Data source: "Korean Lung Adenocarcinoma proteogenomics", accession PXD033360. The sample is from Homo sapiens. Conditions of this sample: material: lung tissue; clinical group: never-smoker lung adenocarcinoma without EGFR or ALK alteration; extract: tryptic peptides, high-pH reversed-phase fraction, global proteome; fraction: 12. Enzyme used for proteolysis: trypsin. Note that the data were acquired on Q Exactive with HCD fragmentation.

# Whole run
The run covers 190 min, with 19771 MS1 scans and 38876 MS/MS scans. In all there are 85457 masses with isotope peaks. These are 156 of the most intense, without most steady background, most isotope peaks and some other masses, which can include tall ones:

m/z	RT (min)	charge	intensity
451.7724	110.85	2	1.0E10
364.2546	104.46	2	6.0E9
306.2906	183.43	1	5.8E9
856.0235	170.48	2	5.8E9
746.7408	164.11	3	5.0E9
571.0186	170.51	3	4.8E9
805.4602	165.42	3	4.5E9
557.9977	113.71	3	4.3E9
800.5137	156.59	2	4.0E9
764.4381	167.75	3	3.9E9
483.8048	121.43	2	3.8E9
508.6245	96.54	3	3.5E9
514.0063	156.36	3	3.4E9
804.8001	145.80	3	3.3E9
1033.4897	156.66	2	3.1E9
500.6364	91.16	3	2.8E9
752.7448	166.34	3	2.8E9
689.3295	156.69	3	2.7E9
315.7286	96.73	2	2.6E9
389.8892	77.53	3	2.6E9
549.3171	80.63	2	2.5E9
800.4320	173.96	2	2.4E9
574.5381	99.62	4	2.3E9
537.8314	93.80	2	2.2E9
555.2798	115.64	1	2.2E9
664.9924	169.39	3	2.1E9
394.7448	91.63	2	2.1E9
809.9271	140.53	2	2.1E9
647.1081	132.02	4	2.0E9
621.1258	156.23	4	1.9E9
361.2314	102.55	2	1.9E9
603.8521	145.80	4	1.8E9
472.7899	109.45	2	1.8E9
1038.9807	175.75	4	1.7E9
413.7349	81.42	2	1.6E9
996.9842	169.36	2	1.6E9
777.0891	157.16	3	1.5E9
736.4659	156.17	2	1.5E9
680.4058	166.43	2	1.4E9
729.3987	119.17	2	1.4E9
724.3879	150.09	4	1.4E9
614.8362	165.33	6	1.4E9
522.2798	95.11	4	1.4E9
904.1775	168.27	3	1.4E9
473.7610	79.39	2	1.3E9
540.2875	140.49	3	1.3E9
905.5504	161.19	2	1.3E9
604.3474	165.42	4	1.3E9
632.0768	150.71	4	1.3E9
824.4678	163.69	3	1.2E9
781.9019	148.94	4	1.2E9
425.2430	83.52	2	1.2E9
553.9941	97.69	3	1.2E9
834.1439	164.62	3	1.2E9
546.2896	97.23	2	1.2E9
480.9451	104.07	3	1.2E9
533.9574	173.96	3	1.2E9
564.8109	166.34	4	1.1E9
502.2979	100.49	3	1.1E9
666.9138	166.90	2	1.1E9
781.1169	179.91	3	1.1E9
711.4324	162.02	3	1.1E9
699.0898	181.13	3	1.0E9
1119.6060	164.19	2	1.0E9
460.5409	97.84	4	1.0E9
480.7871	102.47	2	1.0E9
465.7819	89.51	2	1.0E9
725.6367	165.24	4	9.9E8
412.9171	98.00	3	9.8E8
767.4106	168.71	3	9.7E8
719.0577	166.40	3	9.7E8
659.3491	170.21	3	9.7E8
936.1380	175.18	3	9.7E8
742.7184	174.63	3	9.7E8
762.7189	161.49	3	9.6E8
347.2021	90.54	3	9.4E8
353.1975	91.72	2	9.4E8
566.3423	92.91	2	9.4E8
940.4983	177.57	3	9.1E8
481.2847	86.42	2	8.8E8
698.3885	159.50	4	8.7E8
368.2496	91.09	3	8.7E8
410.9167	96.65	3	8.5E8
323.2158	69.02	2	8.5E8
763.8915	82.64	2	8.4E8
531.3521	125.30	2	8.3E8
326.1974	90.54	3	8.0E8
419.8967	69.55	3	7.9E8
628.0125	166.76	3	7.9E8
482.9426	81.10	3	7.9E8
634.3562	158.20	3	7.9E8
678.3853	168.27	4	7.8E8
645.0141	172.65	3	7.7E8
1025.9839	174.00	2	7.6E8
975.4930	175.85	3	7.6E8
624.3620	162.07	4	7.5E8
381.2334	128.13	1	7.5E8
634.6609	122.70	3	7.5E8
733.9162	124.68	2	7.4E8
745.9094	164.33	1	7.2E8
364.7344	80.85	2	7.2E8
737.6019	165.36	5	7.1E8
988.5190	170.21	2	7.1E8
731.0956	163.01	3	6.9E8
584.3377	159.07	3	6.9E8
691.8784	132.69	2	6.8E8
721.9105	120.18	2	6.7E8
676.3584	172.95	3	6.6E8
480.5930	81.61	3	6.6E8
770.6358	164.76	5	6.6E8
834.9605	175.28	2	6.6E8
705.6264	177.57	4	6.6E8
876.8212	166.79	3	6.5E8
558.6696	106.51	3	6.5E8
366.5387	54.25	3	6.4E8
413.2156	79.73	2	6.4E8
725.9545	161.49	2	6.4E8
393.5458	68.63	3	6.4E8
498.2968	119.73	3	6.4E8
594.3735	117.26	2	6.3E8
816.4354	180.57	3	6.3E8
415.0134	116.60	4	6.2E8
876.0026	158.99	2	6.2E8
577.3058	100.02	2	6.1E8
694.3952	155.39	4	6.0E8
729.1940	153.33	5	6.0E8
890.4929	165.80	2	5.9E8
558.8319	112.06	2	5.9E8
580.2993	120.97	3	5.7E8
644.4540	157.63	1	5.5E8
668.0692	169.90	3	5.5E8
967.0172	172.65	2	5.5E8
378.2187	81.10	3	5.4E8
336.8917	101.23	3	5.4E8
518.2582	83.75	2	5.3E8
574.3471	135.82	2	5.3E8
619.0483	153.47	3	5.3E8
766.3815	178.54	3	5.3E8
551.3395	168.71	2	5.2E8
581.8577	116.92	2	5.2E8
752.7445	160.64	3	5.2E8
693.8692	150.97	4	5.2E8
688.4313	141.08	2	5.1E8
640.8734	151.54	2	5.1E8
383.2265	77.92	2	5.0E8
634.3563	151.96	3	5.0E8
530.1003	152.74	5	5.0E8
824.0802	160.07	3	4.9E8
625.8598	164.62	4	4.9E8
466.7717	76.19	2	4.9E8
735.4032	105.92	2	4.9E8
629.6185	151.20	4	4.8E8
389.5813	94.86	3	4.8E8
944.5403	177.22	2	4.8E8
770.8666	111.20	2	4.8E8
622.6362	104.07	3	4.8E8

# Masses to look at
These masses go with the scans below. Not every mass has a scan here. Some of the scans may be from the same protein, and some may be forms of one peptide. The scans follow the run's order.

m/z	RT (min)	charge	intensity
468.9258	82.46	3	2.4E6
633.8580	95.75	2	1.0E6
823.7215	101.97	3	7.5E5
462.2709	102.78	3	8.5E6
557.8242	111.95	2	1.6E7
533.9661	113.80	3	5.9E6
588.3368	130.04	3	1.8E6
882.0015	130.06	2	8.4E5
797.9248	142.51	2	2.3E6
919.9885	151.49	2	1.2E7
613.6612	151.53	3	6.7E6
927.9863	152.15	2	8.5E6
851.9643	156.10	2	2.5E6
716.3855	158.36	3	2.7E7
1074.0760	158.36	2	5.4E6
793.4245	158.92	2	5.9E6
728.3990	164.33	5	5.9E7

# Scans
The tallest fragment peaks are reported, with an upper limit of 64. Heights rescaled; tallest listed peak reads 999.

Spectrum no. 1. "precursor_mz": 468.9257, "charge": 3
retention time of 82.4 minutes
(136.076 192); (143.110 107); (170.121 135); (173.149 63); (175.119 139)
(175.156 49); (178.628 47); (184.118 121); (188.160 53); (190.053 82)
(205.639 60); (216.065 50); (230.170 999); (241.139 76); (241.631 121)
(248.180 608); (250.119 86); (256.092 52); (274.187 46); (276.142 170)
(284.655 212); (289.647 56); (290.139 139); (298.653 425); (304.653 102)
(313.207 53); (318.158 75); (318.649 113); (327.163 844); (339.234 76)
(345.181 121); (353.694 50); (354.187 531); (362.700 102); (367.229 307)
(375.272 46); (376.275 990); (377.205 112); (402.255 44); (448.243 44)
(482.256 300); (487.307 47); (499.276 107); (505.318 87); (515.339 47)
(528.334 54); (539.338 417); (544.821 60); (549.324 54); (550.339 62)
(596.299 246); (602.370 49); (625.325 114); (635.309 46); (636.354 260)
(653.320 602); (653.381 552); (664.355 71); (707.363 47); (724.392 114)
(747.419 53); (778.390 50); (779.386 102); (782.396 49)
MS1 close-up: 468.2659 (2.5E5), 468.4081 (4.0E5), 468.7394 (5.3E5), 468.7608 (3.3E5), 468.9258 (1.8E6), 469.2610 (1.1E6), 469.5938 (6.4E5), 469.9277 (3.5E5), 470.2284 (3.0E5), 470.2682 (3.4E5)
Likeliest peptide: [TMT6plex]-HDNGVNYK[TMT6plex]
Conf.: 99%
Annotated peaks:
136.08,imm Y
184.12,b1++
230.17,whole tag
241.63,b2++
289.65,b3-H2O++
290.14,b3-NH3++
298.65,b3++
318.16,b4-H2O++
318.65,b4-NH3++
327.16,b4++
339.23,a1
367.23,b1
376.28,y1
482.26,b2
539.34,y2
596.30,b3
625.33,a4
635.31,b4-H2O
636.35,y3-NH3
653.32,b4
653.38,y3

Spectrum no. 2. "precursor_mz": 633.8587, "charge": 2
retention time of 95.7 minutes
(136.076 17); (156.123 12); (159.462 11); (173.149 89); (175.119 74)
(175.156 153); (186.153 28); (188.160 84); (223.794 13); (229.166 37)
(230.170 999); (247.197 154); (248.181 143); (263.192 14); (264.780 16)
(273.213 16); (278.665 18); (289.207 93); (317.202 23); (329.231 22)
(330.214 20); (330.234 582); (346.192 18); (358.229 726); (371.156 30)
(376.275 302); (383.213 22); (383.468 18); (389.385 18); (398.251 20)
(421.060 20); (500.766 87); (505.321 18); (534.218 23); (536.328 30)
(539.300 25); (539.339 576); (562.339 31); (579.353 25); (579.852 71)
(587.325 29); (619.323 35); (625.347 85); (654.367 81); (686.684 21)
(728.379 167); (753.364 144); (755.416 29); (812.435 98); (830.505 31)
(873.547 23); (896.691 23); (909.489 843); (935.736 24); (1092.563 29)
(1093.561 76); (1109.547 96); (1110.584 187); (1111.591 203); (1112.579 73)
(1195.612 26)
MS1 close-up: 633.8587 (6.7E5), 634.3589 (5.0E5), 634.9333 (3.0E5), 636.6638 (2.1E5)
Likeliest peptide: [TMT6plex]-QPGTDYK[TMT6plex]
Conf.: 99%
Annotated peaks:
136.08,imm Y
230.17,whole tag
330.23,a1
358.23,b1
371.16,internal PGTD
376.28,y1
534.22,internal PGTDY
539.34,y2
625.35,precursor-NH3++
654.37,y3
728.38,b5
755.42,y4
812.44,y5
909.49,y6

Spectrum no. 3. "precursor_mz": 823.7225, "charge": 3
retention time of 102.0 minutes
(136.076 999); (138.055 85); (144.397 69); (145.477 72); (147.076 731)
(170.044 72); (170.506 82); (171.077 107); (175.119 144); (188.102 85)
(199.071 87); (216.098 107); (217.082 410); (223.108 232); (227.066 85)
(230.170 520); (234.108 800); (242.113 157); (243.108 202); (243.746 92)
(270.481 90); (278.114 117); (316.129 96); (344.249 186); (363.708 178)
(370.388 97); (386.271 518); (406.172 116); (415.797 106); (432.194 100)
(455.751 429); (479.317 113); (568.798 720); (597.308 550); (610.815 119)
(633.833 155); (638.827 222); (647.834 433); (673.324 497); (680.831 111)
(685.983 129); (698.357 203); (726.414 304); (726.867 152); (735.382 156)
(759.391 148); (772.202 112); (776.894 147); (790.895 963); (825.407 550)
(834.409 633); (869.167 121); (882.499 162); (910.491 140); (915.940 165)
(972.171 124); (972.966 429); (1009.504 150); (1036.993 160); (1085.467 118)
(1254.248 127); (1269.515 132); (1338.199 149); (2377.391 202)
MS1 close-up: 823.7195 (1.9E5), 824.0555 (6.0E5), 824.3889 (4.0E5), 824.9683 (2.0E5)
Likeliest peptide: [TMT6plex]-RPGGEPSPEGTTGQSYNQYSQ
Conf.: 99%
Annotated peaks:
136.08,imm Y
147.08,y1
216.10,y2-H2O
217.08,y2-NH3
230.17,whole tag
234.11,y2
243.11,internal NQ
278.11,internal YN
363.71,b5++
386.27,b1
406.17,internal YNQ
455.75,b7++
568.80,b9++
597.31,b10++
638.83,b11-H2O++
647.83,b11++
698.36,b12++
726.41,b5
726.87,b13++
790.90,b14++
825.41,b15-H2O++
834.41,b15++
882.50,a7
910.49,b7
915.94,b16++
972.97,b17++
1036.99,b18++

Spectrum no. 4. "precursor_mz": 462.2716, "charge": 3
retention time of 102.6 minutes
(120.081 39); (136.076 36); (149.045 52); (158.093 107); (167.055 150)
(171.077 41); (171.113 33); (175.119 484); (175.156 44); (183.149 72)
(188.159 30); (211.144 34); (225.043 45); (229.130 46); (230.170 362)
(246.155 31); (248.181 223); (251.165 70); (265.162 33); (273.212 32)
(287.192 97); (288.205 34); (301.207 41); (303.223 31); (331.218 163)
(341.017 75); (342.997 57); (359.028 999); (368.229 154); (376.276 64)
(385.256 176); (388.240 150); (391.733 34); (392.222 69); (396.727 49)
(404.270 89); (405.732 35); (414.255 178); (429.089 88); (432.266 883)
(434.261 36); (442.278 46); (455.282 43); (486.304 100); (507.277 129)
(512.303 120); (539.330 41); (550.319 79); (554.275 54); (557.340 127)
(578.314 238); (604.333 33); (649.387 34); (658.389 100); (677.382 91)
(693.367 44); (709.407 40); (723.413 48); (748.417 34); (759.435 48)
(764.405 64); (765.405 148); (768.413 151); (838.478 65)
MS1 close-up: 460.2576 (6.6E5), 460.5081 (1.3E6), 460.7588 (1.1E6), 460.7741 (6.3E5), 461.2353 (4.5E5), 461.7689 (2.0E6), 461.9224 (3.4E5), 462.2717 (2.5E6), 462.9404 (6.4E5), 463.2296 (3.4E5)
Likeliest peptide: [TMT6plex]-TTPPTTATPIR
Conf.: 99%
Annotated peaks:
158.09,y1-NH3
175.12,y1
230.17,whole tag
288.21,y2
303.22,a1
331.22,b1
368.23,y3-NH3
385.26,y3
404.27,a2
414.26,b2-H2O
432.27,b2
486.30,y4
539.33,y5-H2O
557.34,y5
658.39,y6
709.41,b5-H2O
759.44,y7
838.48,y8-H2O

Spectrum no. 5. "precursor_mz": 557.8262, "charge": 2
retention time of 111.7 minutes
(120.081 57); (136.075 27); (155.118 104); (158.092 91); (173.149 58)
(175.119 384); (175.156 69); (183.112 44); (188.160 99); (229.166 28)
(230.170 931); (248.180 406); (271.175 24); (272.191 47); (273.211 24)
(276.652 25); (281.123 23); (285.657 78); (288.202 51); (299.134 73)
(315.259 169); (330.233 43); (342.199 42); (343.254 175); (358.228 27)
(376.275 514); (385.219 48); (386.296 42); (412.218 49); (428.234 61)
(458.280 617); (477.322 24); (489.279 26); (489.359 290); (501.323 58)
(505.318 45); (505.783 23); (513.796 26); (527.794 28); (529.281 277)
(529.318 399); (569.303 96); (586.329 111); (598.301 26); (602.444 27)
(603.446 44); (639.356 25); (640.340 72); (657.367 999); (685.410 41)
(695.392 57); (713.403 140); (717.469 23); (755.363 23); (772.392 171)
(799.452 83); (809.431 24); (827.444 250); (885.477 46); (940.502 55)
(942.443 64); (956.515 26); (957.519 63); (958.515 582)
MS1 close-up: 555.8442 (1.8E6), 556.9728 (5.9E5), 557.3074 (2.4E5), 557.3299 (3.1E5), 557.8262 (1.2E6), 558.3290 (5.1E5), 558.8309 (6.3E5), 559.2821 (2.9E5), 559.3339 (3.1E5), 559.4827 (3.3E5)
Likeliest peptide: [TMT6plex]-IDAPSNLR
Conf.: 99%
Annotated peaks:
158.09,y1-NH3
175.12,y1
230.17,whole tag
271.18,y2-NH3
281.12,internal PSN-H2O
288.20,y2
299.13,internal PSN
315.26,a1
343.25,b1
385.22,y3-NH3
412.22,internal PSNL
458.28,b2
489.28,y4
501.32,a3
529.32,b3
569.30,y5-NH3
586.33,y5
639.36,y6-H2O
640.34,y6-NH3
657.37,y6
685.41,a5
695.39,b5-H2O
713.40,b5
755.36,y7-NH3
772.39,y7
799.45,a6
809.43,b6-H2O
827.44,b6

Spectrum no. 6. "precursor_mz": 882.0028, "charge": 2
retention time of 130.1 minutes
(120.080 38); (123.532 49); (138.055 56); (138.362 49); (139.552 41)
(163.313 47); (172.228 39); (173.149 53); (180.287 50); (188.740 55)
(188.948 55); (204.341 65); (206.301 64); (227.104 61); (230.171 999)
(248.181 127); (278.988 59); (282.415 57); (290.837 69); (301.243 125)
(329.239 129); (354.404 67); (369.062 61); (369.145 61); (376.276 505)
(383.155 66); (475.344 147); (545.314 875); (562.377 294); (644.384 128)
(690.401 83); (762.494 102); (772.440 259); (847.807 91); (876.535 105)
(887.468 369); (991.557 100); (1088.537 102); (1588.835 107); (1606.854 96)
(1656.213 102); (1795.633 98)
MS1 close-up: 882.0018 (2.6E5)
Likeliest peptide: [TMT6plex]-VTDVQDNSISVK[TMT6plex]
Conf.: 99%
Annotated peaks:
230.17,whole tag
301.24,a1
329.24,b1
376.28,y1
475.34,y2
545.31,b3
562.38,y3
644.38,b4
762.49,y5
772.44,b5
876.54,y6
887.47,b6
991.56,y7
1088.54,b8

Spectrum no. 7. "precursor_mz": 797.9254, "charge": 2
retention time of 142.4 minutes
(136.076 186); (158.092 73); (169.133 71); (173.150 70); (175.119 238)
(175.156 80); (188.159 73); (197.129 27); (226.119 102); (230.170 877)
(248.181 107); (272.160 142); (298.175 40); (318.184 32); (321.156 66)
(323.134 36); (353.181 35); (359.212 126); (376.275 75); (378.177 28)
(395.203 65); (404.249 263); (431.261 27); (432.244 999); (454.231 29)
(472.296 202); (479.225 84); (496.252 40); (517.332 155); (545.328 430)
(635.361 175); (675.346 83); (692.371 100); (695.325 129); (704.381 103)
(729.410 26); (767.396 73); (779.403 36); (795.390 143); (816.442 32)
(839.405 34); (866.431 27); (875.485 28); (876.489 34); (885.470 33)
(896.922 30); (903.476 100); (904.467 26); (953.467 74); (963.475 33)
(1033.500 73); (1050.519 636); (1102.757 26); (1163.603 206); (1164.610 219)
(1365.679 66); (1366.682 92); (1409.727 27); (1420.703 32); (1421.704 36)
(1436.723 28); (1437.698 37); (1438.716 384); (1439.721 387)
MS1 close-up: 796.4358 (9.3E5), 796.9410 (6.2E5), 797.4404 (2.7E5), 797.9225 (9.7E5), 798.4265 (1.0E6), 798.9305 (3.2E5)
Likeliest peptide: [TMT6plex]-W[Oxidation]LPSSSPVTGYR
Conf.: 90%
Annotated peaks:
136.08,imm Y
158.09,y1-NH3
169.13,internal PV-CO
175.12,y1
197.13,internal PV
230.17,whole tag
298.18,internal LPS
321.16,y2-NH3
378.18,y3-NH3
395.20,y3
404.25,a1
432.24,b1
479.23,y4-NH3
496.25,y4
517.33,a2
545.33,b2
675.35,y6-NH3
692.37,y6
729.41,b4
779.40,y7
816.44,b5
866.43,y8
875.49,a6
885.47,b6-H2O
903.48,b6
953.47,y9
1033.50,y10-NH3
1050.52,y10
1163.60,y11
1164.61,y11 13C

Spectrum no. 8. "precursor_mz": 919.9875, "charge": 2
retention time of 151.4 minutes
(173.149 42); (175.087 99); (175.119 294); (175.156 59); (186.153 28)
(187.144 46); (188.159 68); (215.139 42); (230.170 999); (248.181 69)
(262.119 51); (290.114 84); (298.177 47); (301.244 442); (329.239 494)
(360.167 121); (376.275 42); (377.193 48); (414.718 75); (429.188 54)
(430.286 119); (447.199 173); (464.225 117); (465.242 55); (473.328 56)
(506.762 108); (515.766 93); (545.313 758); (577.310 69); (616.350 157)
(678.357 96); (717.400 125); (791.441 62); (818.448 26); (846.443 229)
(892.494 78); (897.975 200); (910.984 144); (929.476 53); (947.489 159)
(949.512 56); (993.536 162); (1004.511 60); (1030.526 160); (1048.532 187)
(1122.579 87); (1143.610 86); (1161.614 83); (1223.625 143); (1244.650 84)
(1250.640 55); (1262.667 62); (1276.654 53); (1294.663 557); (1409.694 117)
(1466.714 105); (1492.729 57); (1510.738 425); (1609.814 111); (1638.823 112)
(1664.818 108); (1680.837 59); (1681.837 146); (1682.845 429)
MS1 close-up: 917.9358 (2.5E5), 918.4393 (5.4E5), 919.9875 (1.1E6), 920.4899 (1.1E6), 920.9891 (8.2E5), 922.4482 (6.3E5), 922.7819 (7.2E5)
Likeliest peptide: [TMT6plex]-VTDATETTITISW[Oxidation]R
Conf.: 90%
Annotated peaks:
175.12,y1
187.14,internal TI-CO
215.14,internal TI
230.17,whole tag
262.12,internal SW[Oxidation]-CO
290.11,internal SW[Oxidation]
301.24,a1
329.24,b1
360.17,y2-NH3
377.19,y2
430.29,b2
447.20,y3-NH3
464.23,y3
545.31,b3
577.31,y4
616.35,b4
678.36,y5
717.40,b5
791.44,y6
818.45,a6
846.44,b6
892.49,y7
910.98,precursor-H2O++
929.48,b7-H2O
947.49,b7
993.54,y8
1030.53,b8-H2O
1048.53,b8
1122.58,y9
1143.61,b9-H2O
1161.61,b9
1223.63,y10
1244.65,b10-H2O
1262.67,b10
1276.65,y11-H2O
1294.66,y11
1409.69,y12
1492.73,y13-H2O
1510.74,y13

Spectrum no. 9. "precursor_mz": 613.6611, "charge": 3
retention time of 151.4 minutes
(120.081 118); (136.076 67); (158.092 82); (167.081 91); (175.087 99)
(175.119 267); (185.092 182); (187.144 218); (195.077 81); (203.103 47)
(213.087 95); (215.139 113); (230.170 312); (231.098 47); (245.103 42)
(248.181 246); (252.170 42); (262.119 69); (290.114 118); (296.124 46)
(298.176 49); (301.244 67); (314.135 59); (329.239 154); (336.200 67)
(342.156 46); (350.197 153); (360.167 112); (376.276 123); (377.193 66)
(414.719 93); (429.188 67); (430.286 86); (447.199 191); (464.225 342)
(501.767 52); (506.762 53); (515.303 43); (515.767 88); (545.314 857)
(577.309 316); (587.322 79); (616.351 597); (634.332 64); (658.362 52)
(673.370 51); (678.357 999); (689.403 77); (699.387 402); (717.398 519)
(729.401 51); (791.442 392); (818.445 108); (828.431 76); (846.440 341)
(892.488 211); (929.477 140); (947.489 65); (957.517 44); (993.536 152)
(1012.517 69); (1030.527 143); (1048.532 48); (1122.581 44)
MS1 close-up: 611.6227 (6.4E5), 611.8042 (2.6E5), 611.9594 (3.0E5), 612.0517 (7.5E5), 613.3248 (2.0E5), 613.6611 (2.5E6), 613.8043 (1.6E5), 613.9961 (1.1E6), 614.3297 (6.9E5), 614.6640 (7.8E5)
The same neutral mass as scan 8, at another charge and at about the same time. Recurring here: that scan's y2, y3, y4, y5, y6, y7, y8 and y9.
Likeliest peptide: [TMT6plex]-VTDATETTITISW[Oxidation]R
Conf.: 90%
Annotated peaks:
158.09,y1-NH3
175.12,y1
185.09,internal TT-H2O
187.14,internal TI-CO
203.10,internal TT
213.09,internal TE-H2O
215.14,internal TI
230.17,whole tag
231.10,internal TE
262.12,internal SW[Oxidation]-CO
290.11,internal SW[Oxidation]
301.24,a1
329.24,b1
360.17,y2-NH3
377.19,y2
430.29,b2
447.20,y3-NH3
464.23,y3
545.31,b3
577.31,y4
616.35,b4
678.36,y5
689.40,a5
699.39,b5-H2O
717.40,b5
791.44,y6
818.45,a6
828.43,b6-H2O
846.44,b6
892.49,y7
929.48,b7-H2O
947.49,b7
993.54,y8
1030.53,b8-H2O
1048.53,b8
1122.58,y9

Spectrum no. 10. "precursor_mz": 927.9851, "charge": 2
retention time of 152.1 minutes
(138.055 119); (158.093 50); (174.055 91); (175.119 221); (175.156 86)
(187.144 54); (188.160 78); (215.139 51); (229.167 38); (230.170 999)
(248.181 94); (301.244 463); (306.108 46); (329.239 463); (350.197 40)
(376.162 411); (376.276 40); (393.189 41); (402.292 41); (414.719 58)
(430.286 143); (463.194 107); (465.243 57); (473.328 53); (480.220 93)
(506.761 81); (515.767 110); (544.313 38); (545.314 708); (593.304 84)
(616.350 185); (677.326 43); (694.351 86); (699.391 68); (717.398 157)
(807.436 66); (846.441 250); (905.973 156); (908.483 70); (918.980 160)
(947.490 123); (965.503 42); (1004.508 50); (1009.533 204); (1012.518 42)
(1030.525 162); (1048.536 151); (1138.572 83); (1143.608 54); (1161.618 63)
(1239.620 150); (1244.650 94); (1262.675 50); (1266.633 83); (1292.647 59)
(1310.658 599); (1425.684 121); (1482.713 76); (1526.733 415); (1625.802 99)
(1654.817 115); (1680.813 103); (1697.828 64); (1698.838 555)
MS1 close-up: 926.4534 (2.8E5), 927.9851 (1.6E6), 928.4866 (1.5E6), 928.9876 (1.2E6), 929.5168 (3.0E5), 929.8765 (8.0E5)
Compared with scan 9, this peptide measures about 15.99 Da heavier. Recurring here: that scan's b2, b3, b4, b5, b6, b7, b8 and y1. Moved by the same mass: that scan's y2 to 393.19, y3 to 480.22, y4 to 593.30, y5 to 694.35, y6 to 807.44.
Likeliest peptide: [TMT6plex]-VTDATETTITISW[Dioxidation]R
Conf.: 90%
Annotated peaks:
158.09,y1-NH3
175.12,y1
187.14,internal TI-CO
215.14,internal TI
230.17,whole tag
301.24,a1
306.11,internal SW[Dioxidation]
329.24,b1
376.16,y2-NH3
393.19,y2
402.29,a2
430.29,b2
463.19,y3-NH3
480.22,y3
545.31,b3
593.30,y4
616.35,b4
677.33,y5-NH3
694.35,y5
699.39,b5-H2O
717.40,b5
807.44,y6
846.44,b6
908.48,y7
918.98,precursor-H2O++
947.49,b7
1009.53,y8
1030.53,b8-H2O
1048.54,b8
1138.57,y9
1143.61,b9-H2O
1161.62,b9
1239.62,y10
1244.65,b10-H2O
1262.68,b10
1292.65,y11-H2O
1310.66,y11
1425.68,y12
1526.73,y13

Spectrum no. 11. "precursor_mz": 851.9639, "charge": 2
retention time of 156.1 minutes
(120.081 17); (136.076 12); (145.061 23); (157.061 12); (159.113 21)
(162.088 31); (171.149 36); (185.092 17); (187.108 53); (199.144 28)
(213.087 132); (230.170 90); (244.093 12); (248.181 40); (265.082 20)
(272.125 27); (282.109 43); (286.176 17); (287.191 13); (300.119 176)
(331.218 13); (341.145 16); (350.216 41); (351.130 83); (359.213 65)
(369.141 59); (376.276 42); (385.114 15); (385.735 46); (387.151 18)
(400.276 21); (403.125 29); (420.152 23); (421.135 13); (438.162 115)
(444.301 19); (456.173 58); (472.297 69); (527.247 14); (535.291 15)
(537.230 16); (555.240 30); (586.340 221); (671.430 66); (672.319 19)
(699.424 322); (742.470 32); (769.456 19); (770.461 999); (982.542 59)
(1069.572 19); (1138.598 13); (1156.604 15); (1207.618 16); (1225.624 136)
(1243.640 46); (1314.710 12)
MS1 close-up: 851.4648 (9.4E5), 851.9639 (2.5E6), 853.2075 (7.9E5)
Likeliest peptide: [TMT6plex]-EINLAPDSSSVVVSG
Conf.: 90%
Annotated peaks:
145.06,y2-H2O
159.11,internal SV-CO
171.15,internal VV-CO
185.09,internal PD-CO
187.11,internal SV
199.14,internal VV
213.09,internal PD
230.17,whole tag
282.11,internal PDS-H2O
286.18,internal SVV
300.12,internal PDS
331.22,a1
359.21,b1
387.15,internal PDSS
444.30,a2
472.30,b2
586.34,b3
671.43,a4
699.42,b4
742.47,a5
770.46,b5
982.54,b7
1069.57,b8
1138.60,b9-H2O
1156.60,b9
1225.62,b10-H2O
1243.64,b10

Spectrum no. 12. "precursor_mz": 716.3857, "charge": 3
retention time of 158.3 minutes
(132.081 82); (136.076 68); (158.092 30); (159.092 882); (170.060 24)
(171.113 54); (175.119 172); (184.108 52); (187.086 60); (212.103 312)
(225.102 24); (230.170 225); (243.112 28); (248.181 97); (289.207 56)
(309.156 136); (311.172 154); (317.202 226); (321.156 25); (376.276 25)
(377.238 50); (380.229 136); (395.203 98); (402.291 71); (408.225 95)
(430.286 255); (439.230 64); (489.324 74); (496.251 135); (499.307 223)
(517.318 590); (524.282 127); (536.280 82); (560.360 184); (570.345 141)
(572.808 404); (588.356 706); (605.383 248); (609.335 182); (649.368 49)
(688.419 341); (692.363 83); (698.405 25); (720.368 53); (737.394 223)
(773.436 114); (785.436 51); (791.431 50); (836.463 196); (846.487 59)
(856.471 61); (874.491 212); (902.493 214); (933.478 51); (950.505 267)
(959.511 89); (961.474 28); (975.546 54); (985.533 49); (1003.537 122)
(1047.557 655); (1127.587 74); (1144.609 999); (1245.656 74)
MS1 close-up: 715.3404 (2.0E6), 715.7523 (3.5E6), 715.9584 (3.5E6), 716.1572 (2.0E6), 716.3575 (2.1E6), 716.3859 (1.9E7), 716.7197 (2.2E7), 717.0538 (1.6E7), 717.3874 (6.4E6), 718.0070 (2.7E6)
Likeliest peptide: [TMT6plex]-SLSAQWTPPNVQLTGYR
Conf.: 99%
Annotated peaks:
136.08,imm Y
158.09,y1-NH3
159.09,imm W
175.12,y1
184.11,internal PN-CO
212.10,internal PN
230.17,whole tag
289.21,a1
309.16,internal PPN
311.17,internal PNV
317.20,b1
321.16,y2-NH3
395.20,y3
402.29,a2
408.23,internal PPNV
430.29,b2
439.23,internal PNVQ
489.32,a3
496.25,y4
499.31,b3-H2O
517.32,b3
524.28,y9++
536.28,internal PPNVQ
560.36,a4
570.35,b4-H2O
572.81,y10++
588.36,b4
609.34,y5
649.37,internal PPNVQL
698.41,b5-H2O
720.37,y6-NH3
737.39,y6
836.46,y7
902.49,b6
933.48,y8-NH3
950.51,y8
975.55,a7
985.53,b7-H2O
1003.54,b7
1047.56,y9
1127.59,y10-NH3
1144.61,y10
1245.66,y11

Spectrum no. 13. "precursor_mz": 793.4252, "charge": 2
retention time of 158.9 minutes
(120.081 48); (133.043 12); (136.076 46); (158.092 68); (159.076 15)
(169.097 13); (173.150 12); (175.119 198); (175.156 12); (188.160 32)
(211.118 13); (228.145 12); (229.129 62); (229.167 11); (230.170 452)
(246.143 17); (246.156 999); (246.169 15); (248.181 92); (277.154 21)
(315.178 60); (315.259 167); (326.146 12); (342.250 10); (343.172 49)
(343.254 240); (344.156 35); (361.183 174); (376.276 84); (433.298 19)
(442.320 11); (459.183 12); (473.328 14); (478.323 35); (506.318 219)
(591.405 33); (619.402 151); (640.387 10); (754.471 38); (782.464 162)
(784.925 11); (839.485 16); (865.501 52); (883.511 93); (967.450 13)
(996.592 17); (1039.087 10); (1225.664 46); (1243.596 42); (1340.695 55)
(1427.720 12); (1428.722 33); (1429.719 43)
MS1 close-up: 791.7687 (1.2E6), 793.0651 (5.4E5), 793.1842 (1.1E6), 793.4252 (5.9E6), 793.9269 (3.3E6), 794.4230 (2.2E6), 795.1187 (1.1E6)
Likeliest peptide: [TMT6plex]-IYLYTLNDN[Deamidated]AR
Conf.: 99%
Annotated peaks:
136.08,imm Y
158.09,y1-NH3
175.12,y1
228.15,y2-H2O
229.13,y2-NH3
230.17,whole tag
246.16,y2
277.15,internal YL
315.26,a1
343.17,y3-H2O
343.25,b1
344.16,y3-NH3
361.18,y3
459.18,y4-NH3
478.32,a2
506.32,b2
591.41,a3
619.40,b3
754.47,a4
782.46,b4
865.50,b5-H2O
883.51,b5
967.45,y8
996.59,b6
1225.66,b8
1243.60,y10
1340.70,b9

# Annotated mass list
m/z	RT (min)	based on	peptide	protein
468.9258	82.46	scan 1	[TMT6plex]-HDNGVNYK[TMT6plex]	FN1
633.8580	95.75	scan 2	[TMT6plex]-QPGTDYK[TMT6plex]	FN1
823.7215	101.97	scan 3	[TMT6plex]-RPGGEPSPEGTTGQSYNQYSQ	FN1
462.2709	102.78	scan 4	[TMT6plex]-TTPPTTATPIR	FN1
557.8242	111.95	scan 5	[TMT6plex]-IDAPSNLR	FN1
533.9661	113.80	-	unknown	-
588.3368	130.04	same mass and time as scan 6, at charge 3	[TMT6plex]-VTDVQDNSISVK[TMT6plex]	FN1
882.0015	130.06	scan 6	[TMT6plex]-VTDVQDNSISVK[TMT6plex]	FN1
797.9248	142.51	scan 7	[TMT6plex]-W[Oxidation]LPSSSPVTGYR	FN1
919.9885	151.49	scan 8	[TMT6plex]-VTDATETTITISW[Oxidation]R	FN1
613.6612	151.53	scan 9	[TMT6plex]-VTDATETTITISW[Oxidation]R	FN1
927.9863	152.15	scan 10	[TMT6plex]-VTDATETTITISW[Dioxidation]R	FN1
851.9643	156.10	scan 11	[TMT6plex]-EINLAPDSSSVVVSG	FN1
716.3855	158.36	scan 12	[TMT6plex]-SLSAQWTPPNVQLTGYR	FN1
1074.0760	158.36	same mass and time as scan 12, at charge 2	[TMT6plex]-SLSAQWTPPNVQLTGYR	FN1
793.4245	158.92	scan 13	[TMT6plex]-IYLYTLNDN[Deamidated]AR	FN1
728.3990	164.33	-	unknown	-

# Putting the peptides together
- Scans 1, 2, 3, 4, 5, 6, 7, 8, 9, 10, 11, 12 and 13: 11 peptides of Fibronectin (FN1, P02751). These scans cover residues 1641-1664, 1828-1844, 1858-1872, 1913-1926, 1965-1982, 1994-2001, 2151-2161, 2343-2350 and 2426-2446 of its 2477 residues.